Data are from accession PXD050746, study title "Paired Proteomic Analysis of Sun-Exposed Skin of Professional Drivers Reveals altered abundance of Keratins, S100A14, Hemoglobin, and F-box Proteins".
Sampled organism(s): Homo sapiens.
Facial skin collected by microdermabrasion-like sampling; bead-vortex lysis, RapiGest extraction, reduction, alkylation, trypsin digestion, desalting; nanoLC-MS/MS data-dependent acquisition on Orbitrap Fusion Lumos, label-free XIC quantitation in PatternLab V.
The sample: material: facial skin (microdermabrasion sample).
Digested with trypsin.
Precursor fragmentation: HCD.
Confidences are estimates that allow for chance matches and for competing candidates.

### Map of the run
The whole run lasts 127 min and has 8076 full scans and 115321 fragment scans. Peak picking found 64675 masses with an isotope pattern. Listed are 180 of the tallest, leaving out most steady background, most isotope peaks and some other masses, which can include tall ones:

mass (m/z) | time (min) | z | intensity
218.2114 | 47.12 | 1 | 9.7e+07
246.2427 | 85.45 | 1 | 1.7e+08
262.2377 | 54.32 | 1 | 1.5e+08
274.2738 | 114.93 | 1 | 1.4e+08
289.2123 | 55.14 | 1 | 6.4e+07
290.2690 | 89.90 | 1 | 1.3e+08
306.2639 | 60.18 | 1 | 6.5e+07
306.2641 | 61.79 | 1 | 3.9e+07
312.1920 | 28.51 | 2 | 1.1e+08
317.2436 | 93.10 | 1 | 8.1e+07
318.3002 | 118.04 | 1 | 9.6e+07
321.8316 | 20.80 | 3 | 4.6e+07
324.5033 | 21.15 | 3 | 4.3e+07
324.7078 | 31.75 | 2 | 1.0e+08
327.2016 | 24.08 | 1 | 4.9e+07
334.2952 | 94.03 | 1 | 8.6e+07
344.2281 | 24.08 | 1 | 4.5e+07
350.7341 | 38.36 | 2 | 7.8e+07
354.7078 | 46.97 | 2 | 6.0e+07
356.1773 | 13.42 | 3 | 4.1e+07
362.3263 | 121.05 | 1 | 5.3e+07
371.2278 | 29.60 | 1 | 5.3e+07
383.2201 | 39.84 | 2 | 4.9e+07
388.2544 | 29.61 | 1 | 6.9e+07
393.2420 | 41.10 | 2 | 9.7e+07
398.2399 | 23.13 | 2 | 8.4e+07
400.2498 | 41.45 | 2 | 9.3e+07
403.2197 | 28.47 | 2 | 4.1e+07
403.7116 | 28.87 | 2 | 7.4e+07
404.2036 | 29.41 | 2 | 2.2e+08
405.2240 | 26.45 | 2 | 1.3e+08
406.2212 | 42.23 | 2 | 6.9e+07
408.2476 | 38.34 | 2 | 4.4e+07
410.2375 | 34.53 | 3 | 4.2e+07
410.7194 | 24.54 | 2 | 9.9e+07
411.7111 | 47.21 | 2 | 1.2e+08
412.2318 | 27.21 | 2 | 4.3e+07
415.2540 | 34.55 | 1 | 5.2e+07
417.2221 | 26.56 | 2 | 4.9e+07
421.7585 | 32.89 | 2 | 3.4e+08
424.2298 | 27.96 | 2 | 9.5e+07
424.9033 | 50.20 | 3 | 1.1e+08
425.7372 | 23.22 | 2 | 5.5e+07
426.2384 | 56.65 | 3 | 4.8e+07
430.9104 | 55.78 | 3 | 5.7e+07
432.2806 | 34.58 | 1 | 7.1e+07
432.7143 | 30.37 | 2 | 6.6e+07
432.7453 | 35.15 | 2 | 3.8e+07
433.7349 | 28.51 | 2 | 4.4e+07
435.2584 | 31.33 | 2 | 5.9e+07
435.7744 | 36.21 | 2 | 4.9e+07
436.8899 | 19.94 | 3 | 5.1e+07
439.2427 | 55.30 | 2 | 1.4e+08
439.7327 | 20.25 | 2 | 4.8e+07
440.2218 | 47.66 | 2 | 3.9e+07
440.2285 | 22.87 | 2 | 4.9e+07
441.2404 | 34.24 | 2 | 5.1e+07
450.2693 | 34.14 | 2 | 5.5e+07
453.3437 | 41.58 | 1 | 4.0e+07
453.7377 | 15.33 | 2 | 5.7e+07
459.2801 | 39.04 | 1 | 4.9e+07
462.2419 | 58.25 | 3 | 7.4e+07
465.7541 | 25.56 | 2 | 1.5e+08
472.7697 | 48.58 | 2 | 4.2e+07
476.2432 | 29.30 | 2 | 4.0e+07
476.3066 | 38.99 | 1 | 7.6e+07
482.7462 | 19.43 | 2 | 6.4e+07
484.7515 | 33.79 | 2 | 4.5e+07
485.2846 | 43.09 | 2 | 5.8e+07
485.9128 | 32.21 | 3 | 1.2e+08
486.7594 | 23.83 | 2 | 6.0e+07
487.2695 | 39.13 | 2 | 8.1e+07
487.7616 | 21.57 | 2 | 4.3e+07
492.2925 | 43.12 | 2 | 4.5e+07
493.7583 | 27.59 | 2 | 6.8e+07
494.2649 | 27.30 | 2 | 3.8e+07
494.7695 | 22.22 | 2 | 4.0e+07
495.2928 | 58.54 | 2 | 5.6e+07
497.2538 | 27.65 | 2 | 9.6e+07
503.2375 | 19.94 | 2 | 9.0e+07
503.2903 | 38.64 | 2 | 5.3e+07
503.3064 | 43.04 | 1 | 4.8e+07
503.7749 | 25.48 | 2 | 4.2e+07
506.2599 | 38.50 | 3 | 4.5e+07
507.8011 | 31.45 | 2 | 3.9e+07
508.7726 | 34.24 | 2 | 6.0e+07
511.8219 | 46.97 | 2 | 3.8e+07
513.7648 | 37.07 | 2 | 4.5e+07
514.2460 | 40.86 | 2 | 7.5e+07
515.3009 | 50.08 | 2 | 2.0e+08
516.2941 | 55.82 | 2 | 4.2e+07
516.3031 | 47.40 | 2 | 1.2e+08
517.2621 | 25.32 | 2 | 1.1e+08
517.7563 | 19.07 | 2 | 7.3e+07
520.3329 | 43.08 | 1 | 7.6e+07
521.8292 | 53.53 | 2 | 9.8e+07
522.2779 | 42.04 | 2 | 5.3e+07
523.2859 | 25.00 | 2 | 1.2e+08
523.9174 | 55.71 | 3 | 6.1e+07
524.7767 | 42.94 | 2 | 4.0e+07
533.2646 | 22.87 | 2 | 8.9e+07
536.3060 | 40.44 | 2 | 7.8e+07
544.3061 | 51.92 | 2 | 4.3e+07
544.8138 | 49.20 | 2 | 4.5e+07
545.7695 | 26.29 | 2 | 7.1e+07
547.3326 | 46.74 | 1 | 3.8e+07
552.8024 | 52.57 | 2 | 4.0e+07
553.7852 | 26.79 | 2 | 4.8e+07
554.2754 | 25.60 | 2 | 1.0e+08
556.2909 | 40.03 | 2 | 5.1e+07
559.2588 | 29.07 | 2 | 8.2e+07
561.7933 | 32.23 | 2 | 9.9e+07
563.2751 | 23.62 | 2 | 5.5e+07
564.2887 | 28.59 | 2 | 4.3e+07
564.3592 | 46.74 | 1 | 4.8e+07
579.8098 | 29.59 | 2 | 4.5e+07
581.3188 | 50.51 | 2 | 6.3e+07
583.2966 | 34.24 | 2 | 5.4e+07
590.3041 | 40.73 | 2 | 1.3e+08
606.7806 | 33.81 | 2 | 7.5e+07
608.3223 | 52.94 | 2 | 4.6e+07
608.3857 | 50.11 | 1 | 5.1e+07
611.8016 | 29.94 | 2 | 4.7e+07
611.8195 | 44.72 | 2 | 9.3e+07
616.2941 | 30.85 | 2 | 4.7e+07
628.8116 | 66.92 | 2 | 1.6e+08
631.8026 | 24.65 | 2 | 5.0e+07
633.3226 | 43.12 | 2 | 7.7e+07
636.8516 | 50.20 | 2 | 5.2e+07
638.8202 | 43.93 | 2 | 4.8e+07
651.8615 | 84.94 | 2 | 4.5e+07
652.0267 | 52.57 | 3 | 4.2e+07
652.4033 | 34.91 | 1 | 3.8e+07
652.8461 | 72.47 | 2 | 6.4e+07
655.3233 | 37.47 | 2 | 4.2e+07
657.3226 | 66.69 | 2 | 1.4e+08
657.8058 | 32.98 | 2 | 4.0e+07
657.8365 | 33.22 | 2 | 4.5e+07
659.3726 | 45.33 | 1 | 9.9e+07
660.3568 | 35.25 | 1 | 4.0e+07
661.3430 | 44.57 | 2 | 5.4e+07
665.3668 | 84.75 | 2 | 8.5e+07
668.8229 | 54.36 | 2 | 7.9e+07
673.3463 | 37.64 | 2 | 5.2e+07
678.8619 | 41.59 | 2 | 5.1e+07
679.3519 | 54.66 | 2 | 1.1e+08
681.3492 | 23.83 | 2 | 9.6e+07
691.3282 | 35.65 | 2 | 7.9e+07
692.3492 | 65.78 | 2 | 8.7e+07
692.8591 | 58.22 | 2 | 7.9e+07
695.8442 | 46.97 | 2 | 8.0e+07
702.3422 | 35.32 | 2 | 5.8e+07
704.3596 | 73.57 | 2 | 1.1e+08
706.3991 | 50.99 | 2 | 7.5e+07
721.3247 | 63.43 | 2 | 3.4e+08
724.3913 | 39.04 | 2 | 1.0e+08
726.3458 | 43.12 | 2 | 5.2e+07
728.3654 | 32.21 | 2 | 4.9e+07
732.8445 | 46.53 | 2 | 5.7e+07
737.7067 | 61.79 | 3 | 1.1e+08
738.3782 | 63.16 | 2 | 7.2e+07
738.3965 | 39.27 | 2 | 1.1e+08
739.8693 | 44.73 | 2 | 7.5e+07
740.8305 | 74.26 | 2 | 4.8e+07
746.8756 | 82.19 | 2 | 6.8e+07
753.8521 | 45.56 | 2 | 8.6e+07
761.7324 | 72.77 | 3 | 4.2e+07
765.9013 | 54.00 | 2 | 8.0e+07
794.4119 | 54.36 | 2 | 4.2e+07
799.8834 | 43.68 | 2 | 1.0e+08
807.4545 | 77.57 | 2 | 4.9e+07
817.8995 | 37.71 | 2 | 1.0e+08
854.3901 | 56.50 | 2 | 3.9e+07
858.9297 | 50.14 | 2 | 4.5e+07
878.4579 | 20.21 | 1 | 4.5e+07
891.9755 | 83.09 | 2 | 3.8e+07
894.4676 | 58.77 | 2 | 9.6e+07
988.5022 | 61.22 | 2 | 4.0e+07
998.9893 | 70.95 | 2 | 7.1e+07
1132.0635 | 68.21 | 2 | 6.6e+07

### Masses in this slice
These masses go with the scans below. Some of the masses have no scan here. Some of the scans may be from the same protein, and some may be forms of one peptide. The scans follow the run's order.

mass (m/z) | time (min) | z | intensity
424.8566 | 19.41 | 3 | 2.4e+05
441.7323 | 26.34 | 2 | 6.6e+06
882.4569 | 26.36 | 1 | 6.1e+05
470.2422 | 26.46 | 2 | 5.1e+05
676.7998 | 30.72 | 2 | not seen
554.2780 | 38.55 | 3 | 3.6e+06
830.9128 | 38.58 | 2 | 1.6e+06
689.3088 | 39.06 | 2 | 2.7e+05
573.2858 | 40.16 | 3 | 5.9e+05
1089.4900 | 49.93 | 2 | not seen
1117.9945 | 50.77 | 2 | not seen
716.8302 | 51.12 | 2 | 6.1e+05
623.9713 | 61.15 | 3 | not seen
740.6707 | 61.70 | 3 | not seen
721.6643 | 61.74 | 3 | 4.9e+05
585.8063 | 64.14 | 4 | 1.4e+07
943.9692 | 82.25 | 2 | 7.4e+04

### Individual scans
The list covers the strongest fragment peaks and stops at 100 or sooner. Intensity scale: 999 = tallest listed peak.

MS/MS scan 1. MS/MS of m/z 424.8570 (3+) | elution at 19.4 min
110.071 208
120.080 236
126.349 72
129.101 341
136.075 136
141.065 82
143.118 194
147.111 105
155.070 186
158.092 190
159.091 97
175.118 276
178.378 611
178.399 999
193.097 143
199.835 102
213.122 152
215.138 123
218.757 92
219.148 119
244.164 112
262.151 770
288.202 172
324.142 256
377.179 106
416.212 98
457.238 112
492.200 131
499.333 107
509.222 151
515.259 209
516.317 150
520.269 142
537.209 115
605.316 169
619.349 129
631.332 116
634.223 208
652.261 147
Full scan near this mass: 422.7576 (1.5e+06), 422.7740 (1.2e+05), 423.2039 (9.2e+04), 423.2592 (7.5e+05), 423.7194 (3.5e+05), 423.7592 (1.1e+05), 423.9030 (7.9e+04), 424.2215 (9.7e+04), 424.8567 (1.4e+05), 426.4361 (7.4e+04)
Candidate peptides:
#1 WHQGLNC[+57.0215]DSR 0.99
Source protein: Arylsulfatase F (ARSF, P54793)
Peak assignments: {"175.118": "y1", "262.151": "y2", "377.179": "y3", "537.209": "y4", "324.142": "b2", "509.222": "b4", "158.092": "y1-NH3", "634.223": "y5-NH3", "492.200": "b4-NH3", "110.071": "H immonium", "159.091": "W immonium"}

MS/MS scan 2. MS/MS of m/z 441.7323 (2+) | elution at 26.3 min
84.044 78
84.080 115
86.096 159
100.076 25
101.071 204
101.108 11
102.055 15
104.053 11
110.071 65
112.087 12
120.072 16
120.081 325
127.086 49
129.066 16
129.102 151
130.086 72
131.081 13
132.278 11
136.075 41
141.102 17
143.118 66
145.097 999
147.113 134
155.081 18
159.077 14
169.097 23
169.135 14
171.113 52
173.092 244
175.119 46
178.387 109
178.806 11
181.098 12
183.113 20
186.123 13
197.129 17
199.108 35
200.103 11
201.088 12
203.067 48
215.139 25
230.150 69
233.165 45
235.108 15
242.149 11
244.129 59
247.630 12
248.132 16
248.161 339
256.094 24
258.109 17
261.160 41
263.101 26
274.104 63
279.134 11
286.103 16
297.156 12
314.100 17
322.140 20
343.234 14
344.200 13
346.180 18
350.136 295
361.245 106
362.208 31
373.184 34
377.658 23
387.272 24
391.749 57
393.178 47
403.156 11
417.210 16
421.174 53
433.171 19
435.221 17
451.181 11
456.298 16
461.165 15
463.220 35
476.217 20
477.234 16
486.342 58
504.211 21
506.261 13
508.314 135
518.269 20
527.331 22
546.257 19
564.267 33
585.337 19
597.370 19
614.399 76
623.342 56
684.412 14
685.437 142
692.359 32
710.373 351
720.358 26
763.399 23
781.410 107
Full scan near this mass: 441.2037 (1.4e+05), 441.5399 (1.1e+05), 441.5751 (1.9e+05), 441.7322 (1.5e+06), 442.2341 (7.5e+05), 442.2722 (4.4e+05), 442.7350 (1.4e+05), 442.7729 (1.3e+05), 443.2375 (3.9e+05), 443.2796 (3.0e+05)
Candidate peptides:
#1 TASDFITK 0.99
Source protein: Gelsolin (GSN, P06396)
Peak assignments: {"147.113": "y1", "248.161": "y2", "361.245": "y3", "508.314": "y4", "623.342": "y5", "710.373": "y6", "781.410": "y7", "173.092": "b2", "129.102": "y1-H2O", "130.086": "y1-NH3", "230.150": "y2-H2O", "343.234": "y3-H2O", "692.359": "y6-H2O", "763.399": "y7-H2O", "155.081": "b2-H2O", "504.211": "b5-H2O", "145.097": "a2", "131.081": "int. AS-CO", "159.077": "int. AS", "197.129": "int. IT-H2O", "203.067": "int. SD", "215.139": "int. IT", "233.165": "int. FI-CO", "235.108": "int. DF-CO", "256.094": "int. ASD-H2O", "261.160": "int. FI", "263.101": "int. DF", "274.104": "int. ASD", "344.200": "int. FIT-H2O", "350.136": "int. SDF", "362.208": "int. FIT", "421.174": "int. ASDF", "463.220": "int. SDFI", "477.234": "int. DFIT", "84.080": "K-NH3 immonium", "86.096": "L/I immonium", "101.108": "K immonium", "120.081": "F immonium"}

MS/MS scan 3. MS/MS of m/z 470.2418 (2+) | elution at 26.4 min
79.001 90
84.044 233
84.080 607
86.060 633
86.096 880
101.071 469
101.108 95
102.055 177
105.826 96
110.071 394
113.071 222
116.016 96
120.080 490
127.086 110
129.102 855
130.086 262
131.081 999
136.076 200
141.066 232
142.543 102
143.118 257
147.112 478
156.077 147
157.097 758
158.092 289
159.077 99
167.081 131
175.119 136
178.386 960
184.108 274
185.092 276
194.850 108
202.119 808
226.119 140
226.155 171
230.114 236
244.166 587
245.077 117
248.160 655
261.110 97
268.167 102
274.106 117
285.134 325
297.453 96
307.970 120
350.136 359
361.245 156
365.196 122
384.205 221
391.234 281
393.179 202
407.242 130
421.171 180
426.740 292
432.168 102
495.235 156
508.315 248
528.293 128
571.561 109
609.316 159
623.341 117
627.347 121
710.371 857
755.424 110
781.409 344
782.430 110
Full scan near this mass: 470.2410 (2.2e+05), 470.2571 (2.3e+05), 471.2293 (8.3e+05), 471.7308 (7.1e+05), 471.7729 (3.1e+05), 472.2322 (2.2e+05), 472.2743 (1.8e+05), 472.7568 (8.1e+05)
Against scan 2, the neutral mass is about 57.02 Da heavier. Shared peaks include scan 2's y1, y2, y3, y4, y5, y6 and y7. Shifted by that mass: that scan's b2 to 230.114.
Candidate peptides:
#1 [+57.0215]-TASDFITK 0.85
Source protein: Gelsolin (GSN, P06396)
Peak assignments: {"147.112": "y1", "248.160": "y2", "361.245": "y3", "508.315": "y4", "623.341": "y5", "710.371": "y6", "781.409": "y7", "159.077": "b1", "230.114": "b2", "432.168": "b4", "129.102": "y1-H2O", "130.086": "y1-NH3", "131.081": "a1", "202.119": "a2", "350.136": "int. SDF", "421.171": "int. ASDF", "84.080": "K-NH3 immonium", "86.096": "L/I immonium", "101.108": "K immonium", "120.080": "F immonium"}

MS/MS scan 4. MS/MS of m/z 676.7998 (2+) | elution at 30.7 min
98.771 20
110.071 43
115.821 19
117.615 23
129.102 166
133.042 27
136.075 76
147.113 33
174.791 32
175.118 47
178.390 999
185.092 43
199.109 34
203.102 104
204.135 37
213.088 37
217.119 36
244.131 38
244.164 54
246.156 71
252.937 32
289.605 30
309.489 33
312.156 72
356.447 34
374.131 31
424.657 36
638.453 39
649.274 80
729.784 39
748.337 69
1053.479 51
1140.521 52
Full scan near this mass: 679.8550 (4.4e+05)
Candidate peptides:
#1 DPSGTFVQC[+57.0215]DAR 0.99
Source protein: Proteasome subunit alpha type-5 (PSMA5, P28066)
Peak assignments: {"175.118": "y1", "246.156": "y2", "649.274": "y5", "748.337": "y6", "1053.479": "y9", "1140.521": "y10", "213.088": "b2", "185.092": "a2", "133.042": "C(cam) immonium"}

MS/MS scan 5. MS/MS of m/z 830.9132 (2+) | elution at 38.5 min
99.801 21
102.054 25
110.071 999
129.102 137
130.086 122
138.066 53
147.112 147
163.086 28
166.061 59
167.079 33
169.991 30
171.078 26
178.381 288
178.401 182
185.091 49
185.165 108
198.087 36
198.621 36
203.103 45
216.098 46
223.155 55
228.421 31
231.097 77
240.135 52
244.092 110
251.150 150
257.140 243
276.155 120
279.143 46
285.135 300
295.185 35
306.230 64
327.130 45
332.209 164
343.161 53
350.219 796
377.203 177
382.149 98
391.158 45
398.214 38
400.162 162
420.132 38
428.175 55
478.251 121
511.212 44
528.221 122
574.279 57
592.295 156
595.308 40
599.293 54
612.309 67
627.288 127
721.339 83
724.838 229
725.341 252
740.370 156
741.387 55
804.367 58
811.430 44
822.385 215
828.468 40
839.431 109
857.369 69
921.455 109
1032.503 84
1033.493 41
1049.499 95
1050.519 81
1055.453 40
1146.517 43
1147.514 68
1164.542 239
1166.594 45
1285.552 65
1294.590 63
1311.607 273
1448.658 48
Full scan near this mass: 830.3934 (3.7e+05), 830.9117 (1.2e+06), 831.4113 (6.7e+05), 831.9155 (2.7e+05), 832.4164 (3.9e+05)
Candidate peptides:
#1 VLHFDQVTENTTEK 0.99
Source protein: Serpin B4 (SERPINB4, P48594)
Peak assignments: {"147.112": "y1", "276.155": "y2", "377.203": "y3", "478.251": "y4", "592.295": "y5", "721.339": "y6", "822.385": "y7", "921.455": "y8", "1049.499": "y9", "1164.542": "y10", "1311.607": "y11", "1448.658": "y12", "724.838": "y12²⁺", "350.219": "b3", "612.309": "b5", "740.370": "b6", "839.431": "b7", "129.102": "y1-H2O", "130.086": "y1-NH3", "574.279": "y5-H2O", "804.367": "y7-H2O", "1146.517": "y10-H2O", "1147.514": "y10-NH3", "1294.590": "y11-NH3", "332.209": "b3-H2O", "185.165": "a2", "185.091": "int. TT-H2O", "198.087": "int. NT-H2O", "203.103": "int. TT", "216.098": "int. NT", "223.155": "int. LH-CO", "231.097": "int. TE", "244.092": "int. DQ", "251.150": "int. LH", "257.140": "int. HF-CO", "285.135": "int. HF", "343.161": "int. DQV", "400.162": "int. HFD", "528.221": "int. HFDQ", "102.054": "E immonium", "110.071": "H immonium", "725.341": "y12²⁺ 13C"}

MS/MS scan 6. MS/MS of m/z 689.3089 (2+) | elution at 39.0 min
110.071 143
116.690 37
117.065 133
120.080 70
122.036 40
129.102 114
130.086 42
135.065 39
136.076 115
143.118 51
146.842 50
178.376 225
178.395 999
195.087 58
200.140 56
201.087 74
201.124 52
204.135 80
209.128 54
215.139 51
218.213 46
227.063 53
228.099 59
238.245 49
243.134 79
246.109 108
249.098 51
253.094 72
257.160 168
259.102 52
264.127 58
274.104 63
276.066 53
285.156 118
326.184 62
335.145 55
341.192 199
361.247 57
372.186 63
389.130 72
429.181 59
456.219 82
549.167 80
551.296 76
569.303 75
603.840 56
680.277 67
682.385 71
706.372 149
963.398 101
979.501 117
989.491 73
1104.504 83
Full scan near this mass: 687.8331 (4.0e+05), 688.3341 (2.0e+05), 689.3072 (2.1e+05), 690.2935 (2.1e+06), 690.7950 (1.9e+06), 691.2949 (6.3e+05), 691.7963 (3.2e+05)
Candidate peptides:
#1 [+57.0215]-SEDC[+57.0215]FILDHGK 0.65
#2 SE[+57.0215]DC[+57.0215]FILDHGK 0.05
Source protein: Gelsolin (GSN, P06396), if the peptide is right
Peak assignments for the leading candidate: {"204.135": "y2", "341.192": "y3", "456.219": "y4", "569.303": "y5", "285.156": "y5²⁺", "682.385": "y6", "989.491": "y8", "1104.504": "y9", "274.104": "b2", "389.130": "b3", "549.167": "b4", "129.102": "y1-H2O", "130.086": "y1-NH3", "551.296": "y5-H2O", "117.065": "a1", "246.109": "a2", "110.071": "H immonium", "120.080": "F immonium"}

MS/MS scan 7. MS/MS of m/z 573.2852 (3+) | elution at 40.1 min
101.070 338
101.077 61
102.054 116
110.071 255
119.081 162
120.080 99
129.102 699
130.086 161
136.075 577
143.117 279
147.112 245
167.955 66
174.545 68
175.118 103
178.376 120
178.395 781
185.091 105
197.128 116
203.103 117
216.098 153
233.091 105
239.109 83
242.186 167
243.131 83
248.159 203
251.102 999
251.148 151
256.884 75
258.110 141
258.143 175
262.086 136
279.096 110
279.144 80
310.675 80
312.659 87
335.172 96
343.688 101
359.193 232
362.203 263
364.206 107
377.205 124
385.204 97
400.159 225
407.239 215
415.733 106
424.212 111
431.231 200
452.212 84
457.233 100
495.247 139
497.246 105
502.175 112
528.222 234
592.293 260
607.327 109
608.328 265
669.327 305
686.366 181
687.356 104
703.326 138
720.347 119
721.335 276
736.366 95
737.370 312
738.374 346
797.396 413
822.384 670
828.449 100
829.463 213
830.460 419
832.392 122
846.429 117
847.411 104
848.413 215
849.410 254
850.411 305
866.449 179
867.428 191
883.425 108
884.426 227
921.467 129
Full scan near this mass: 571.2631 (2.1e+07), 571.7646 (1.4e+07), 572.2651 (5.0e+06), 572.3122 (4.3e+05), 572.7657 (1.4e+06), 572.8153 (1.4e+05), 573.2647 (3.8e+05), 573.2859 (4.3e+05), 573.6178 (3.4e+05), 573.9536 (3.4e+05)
Against scan 5, this peptide measures about 57.02 Da heavier. Shared peaks include scan 5's y1, y3, y5, y6, y7 and y8. Moved by the same mass: scan 5's b3 to 407.239, b5 to 669.327, b6 to 797.396.
Candidate peptides:
#1 [+57.0215]-VLHFDQVTENTTEK 0.55
#2 VLH[+57.0215]FDQVTENTTEK 0.15
Source protein: Serpin B4 (SERPINB4, P48594), if the peptide is right
Peak assignments for the leading candidate: {"147.112": "y1", "377.205": "y3", "592.293": "y5", "721.335": "y6", "822.384": "y7", "921.467": "y8", "407.239": "b3", "669.327": "b5", "335.172": "b5²⁺", "797.396": "b6", "130.086": "y1-NH3", "258.143": "y2-H2O", "359.193": "y3-H2O", "703.326": "y6-H2O", "129.102": "a1", "242.186": "a2", "400.159": "int. HFD", "528.222": "int. HFDQ", "101.070": "Q immonium", "102.054": "E immonium", "110.071": "H immonium", "120.080": "F immonium"}

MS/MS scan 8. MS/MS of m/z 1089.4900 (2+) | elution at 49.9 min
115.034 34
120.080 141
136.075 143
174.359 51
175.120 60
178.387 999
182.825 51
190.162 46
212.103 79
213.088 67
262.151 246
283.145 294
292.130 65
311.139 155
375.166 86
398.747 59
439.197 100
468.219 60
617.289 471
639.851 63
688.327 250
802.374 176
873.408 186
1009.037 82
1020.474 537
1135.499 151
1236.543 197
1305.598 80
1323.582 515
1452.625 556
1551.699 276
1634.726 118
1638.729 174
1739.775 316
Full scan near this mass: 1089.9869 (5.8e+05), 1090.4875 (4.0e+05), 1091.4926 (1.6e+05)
Candidate peptides:
#1 FYQTSVESTDFANAPEESR 0.99
Source protein: Serpin B4 (SERPINB4, P48594)
Peak assignments: {"175.120": "y1", "262.151": "y2", "617.289": "y5", "688.327": "y6", "802.374": "y7", "873.408": "y8", "1020.474": "y9", "1135.499": "y10", "1236.543": "y11", "1323.582": "y12", "1452.625": "y13", "1551.699": "y14", "1638.729": "y15", "1739.775": "y16", "311.139": "b2", "439.197": "b3", "283.145": "a2", "292.130": "int. YQ", "120.080": "F immonium", "136.075": "Y immonium"}

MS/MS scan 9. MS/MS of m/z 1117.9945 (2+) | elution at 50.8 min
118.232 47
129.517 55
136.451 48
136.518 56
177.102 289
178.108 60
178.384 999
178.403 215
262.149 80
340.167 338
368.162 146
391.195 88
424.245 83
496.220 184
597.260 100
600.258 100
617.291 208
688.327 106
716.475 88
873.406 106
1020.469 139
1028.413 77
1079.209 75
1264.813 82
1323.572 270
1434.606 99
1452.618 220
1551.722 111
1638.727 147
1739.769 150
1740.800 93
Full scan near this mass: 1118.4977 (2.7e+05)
Relative to scan 8, this peptide measures about 57.01 Da heavier. Shared peaks include that scan's y6, y8, y9, y12, y13, y14, y15 and y16.
Candidate peptides:
#1 [+57.0215]-FYQTSVESTDFANAPEESR 0.70
Source protein: Serpin B4 (SERPINB4, P48594), if the peptide is right
Peak assignments: {"262.149": "y2", "391.195": "y3", "617.291": "y5", "688.327": "y6", "873.406": "y8", "1020.469": "y9", "1323.572": "y12", "1452.618": "y13", "1551.722": "y14", "1638.727": "y15", "1739.769": "y16", "368.162": "b2", "496.220": "b3", "597.260": "b4", "600.258": "y5-NH3", "1434.606": "y13-H2O", "177.102": "a1", "340.167": "a2"}

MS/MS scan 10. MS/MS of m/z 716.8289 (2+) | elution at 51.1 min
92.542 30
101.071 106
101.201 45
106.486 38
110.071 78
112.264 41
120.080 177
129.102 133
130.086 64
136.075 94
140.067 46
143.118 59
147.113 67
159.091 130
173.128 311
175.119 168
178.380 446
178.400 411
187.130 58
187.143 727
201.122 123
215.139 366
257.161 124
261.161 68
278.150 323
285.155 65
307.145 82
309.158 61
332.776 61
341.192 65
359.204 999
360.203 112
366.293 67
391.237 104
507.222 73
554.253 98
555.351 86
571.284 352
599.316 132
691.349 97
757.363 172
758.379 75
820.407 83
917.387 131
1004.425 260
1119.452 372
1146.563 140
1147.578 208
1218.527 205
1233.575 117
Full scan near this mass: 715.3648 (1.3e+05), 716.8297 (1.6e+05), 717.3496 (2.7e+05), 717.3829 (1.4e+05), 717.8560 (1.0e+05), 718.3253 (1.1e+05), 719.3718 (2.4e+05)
Candidate peptides:
#1 TLVDSC[+57.0215]WPDPSR 0.99
Source protein: Arylsulfatase F (ARSF, P54793)
Peak assignments: {"175.119": "y1", "359.204": "y3", "571.284": "y5", "757.363": "y6", "917.387": "y7", "1004.425": "y8", "1119.452": "y9", "1218.527": "y10", "215.139": "b2", "341.192": "y3-H2O", "554.253": "y5-NH3", "187.143": "a2", "159.091": "W immonium"}

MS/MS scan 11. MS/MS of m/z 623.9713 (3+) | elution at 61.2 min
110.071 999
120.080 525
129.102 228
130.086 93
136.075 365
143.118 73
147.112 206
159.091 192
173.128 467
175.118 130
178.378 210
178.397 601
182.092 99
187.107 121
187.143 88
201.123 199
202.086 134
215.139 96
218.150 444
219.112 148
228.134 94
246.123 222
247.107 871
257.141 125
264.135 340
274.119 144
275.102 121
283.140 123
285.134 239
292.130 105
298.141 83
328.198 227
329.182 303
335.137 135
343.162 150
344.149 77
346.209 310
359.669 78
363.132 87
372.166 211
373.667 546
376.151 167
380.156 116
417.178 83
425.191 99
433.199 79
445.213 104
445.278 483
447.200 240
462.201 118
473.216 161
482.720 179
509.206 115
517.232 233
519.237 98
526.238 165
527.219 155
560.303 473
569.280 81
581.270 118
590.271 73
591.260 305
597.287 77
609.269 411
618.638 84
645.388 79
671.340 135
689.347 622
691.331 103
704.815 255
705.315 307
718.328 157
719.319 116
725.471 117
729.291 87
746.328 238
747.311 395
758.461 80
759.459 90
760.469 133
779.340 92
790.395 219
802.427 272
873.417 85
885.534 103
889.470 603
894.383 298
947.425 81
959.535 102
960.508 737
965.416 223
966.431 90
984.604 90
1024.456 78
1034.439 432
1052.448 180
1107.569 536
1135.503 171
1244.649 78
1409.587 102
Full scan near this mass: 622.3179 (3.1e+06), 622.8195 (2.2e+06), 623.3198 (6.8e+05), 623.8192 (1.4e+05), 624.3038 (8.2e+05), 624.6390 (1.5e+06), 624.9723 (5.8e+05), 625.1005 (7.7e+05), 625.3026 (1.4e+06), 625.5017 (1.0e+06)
Candidate peptides:
#1 [-17.0265]-QYNSFNFALLEDVQAK 0.99
Source protein: Serpin B4 (SERPINB4, P48594)
Peak assignments: {"147.112": "y1", "218.150": "y2", "346.209": "y3", "445.278": "y4", "560.303": "y5", "689.347": "y6", "802.427": "y7", "275.102": "b2", "129.102": "y1-H2O", "130.086": "y1-NH3", "201.123": "y2-NH3", "328.198": "y3-H2O", "329.182": "y3-NH3", "671.340": "y6-H2O", "247.107": "a2", "343.162": "int. DVQ", "120.080": "F immonium", "136.075": "Y immonium"}

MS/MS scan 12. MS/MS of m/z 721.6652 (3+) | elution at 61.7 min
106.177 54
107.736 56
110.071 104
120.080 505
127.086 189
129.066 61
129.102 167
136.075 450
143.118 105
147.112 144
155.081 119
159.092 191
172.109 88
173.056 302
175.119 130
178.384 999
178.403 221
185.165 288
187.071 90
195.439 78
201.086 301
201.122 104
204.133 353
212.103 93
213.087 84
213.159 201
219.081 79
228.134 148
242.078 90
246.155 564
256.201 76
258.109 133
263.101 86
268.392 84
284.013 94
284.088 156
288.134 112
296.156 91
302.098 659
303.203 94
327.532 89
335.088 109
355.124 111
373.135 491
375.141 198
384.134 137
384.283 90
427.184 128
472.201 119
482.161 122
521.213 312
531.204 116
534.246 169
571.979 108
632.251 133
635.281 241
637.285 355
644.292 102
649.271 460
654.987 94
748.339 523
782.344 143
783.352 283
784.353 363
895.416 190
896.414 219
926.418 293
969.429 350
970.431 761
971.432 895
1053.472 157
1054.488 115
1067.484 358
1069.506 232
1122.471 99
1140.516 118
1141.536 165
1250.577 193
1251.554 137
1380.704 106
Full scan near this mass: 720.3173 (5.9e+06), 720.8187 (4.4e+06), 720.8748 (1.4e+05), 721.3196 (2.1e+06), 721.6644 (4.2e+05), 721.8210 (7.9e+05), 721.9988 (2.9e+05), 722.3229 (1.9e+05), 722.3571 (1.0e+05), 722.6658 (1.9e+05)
Against scan 4, this peptide measures about 810.39 Da heavier. Shared peaks include scan 4's y1, y2, y5, y6, y9 and y10.
Candidate peptides:
#1 GPQLFHMDPSGTFVQC[+57.0215]DAR 0.99
Source protein: Proteasome subunit alpha type-5 (PSMA5, P28066)
Peak assignments: {"175.119": "y1", "246.155": "y2", "521.213": "y4", "649.271": "y5", "748.339": "y6", "895.416": "y7", "1053.472": "y9", "1140.516": "y10", "155.081": "b2", "926.418": "b8", "632.251": "y5-NH3", "1251.554": "b12-NH3", "127.086": "a2", "384.134": "int. HMD", "531.204": "int. FHMD", "110.071": "H immonium", "120.080": "F immonium"}
Looks chimeric with: DGEAVWFGC[+57.0215]DVGK [z=2] - y1 147.112, b2 173.056, y2 204.133, b3 302.098, y3 303.203, b4 373.135, b5 472.201, y6 635.281, y7 782.344

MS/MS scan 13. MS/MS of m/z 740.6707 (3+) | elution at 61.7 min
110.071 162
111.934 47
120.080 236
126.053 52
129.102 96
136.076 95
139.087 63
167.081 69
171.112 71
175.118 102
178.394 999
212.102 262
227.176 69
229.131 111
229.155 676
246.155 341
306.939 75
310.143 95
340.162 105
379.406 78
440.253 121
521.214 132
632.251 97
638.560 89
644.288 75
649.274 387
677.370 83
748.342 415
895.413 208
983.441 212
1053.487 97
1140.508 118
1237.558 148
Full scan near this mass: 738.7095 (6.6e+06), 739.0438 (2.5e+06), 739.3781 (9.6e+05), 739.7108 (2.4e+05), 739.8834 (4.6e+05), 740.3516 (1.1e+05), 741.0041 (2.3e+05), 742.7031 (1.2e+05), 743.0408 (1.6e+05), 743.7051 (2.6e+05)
Relative to scan 12, this peptide measures about 57.02 Da heavier. Shared peaks include scan 12's y1, y2, y4, y5, y6, y7, y9 and y10. Shifted by that mass: that scan's b2 to 212.102, b8 to 983.441.
Candidate peptides:
#1 [+57.0215]-GPQLFHMDPSGTFVQC[+57.0215]DAR 0.70
Source protein: Proteasome subunit alpha type-5 (PSMA5, P28066), if the peptide is right
Peak assignments: {"175.118": "y1", "246.155": "y2", "521.214": "y4", "649.274": "y5", "748.342": "y6", "895.413": "y7", "1053.487": "y9", "1140.508": "y10", "1237.558": "y11", "212.102": "b2", "340.162": "b3", "983.441": "b8", "229.131": "y2-NH3", "632.251": "y5-NH3", "110.071": "H immonium", "120.080": "F immonium"}

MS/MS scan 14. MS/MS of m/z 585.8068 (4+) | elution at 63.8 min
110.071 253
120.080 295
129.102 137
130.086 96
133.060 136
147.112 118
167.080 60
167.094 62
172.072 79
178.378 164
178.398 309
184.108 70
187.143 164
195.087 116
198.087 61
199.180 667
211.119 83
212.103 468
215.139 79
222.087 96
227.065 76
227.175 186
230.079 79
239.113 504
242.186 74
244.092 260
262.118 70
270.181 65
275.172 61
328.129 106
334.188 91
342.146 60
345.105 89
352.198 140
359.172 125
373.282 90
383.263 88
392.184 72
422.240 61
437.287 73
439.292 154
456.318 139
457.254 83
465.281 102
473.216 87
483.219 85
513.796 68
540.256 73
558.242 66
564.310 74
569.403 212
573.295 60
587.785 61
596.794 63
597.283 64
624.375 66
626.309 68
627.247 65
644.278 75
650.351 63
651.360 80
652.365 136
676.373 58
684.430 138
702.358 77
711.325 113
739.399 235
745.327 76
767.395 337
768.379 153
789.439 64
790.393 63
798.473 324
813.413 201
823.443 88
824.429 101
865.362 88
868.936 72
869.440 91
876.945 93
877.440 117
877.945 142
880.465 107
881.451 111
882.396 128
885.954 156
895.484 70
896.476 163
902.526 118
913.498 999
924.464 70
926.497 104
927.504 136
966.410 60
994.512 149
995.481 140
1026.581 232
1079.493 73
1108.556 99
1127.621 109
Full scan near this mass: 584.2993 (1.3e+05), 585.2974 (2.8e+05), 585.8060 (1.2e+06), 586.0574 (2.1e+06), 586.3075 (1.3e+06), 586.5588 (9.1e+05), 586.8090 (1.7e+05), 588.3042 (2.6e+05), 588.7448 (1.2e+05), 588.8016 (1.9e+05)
Candidate peptides:
#1 IITHPNFNGNTLDND[+57.0215]IMLIK 0.35
#2 IITHPNFNGNTLDNDIM[+57.0215]LIK 0.25
#3 IITHPNFNGNTLD[+57.0215]NDIMLIK 0.15
Source protein: Trypsin (P00761, Sus scrofa), a common contaminant, if the peptide is right
Peak assignments for the leading candidate: {"147.112": "y1", "373.282": "y3", "187.143": "y3²⁺", "789.439": "y6", "702.358": "y12²⁺", "227.175": "b2", "465.281": "b4", "676.373": "b6", "823.443": "b7", "994.512": "b9", "1108.556": "b10", "129.102": "y1-H2O", "130.086": "y1-NH3", "242.186": "y2-H2O", "596.794": "b11-NH3²⁺", "199.180": "a2", "437.287": "a4", "110.071": "H immonium", "120.080": "F immonium"}

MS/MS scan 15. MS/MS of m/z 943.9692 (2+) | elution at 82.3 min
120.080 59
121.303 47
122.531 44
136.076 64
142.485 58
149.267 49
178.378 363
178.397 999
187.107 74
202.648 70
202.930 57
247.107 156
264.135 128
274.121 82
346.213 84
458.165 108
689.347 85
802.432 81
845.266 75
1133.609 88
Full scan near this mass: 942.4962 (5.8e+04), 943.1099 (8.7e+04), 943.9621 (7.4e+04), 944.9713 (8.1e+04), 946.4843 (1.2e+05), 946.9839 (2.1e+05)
Relative to scan 11, the neutral mass is about 17.03 Da heavier. Shared peaks include that scan's y3, y6 and y7.
Candidate peptides:
#1 QYNSFNFALLEDVQAK 0.90
Source protein: Serpin B4 (SERPINB4, P48594)
Peak assignments: {"346.213": "y3", "689.347": "y6", "802.432": "y7", "1133.609": "y10", "274.121": "b2-H2O", "264.135": "a2", "120.080": "F immonium", "136.076": "Y immonium"}

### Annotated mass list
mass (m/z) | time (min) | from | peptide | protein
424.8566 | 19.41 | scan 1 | WHQGLNC[+57.0215]DSR | ARSF
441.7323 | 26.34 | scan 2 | TASDFITK | GSN
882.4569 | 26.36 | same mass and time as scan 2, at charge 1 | TASDFITK | GSN
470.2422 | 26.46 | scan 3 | [+57.0215]-TASDFITK | GSN
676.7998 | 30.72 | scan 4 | DPSGTFVQC[+57.0215]DAR | PSMA5
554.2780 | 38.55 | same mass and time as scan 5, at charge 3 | VLHFDQVTENTTEK | SERPINB4
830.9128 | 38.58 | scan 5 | VLHFDQVTENTTEK | SERPINB4
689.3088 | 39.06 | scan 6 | [+57.0215]-SEDC[+57.0215]FILDHGK (uncertain) | GSN, if the peptide is right
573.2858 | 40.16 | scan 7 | [+57.0215]-VLHFDQVTENTTEK (uncertain) | SERPINB4, if the peptide is right
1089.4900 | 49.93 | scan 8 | FYQTSVESTDFANAPEESR | SERPINB4
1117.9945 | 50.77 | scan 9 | [+57.0215]-FYQTSVESTDFANAPEESR (uncertain) | SERPINB4, if the peptide is right
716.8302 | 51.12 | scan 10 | TLVDSC[+57.0215]WPDPSR | ARSF
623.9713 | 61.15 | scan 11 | [-17.0265]-QYNSFNFALLEDVQAK | SERPINB4
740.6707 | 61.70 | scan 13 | [+57.0215]-GPQLFHMDPSGTFVQC[+57.0215]DAR (uncertain) | PSMA5, if the peptide is right
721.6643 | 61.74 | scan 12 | GPQLFHMDPSGTFVQC[+57.0215]DAR | PSMA5
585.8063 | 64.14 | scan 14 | IITHPNFNGNTLDND[+57.0215]IMLIK (only a guess) | Trypsin (P00761) of Sus scrofa, a contaminant, if the peptide is right
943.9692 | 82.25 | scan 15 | QYNSFNFALLEDVQAK | SERPINB4

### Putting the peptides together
- Scans 1 and 10: 2 peptides of Arylsulfatase F (ARSF, P54793). These scans cover residues 138-147 and 168-179 of its 590 residues.
- Scans 4 and 12: 2 peptides of Proteasome subunit alpha type-5 (PSMA5, P28066). These scans cover residues 150-168 of its 241 residues. Scan 13 may belong here too.
- Scans 5, 8, 11 and 15: 3 peptides of Serpin B4 (SERPINB4, P48594). These scans cover residues 56-69, 126-144 and 215-230 of its 390 residues. Scans 7 and 9 may belong here too.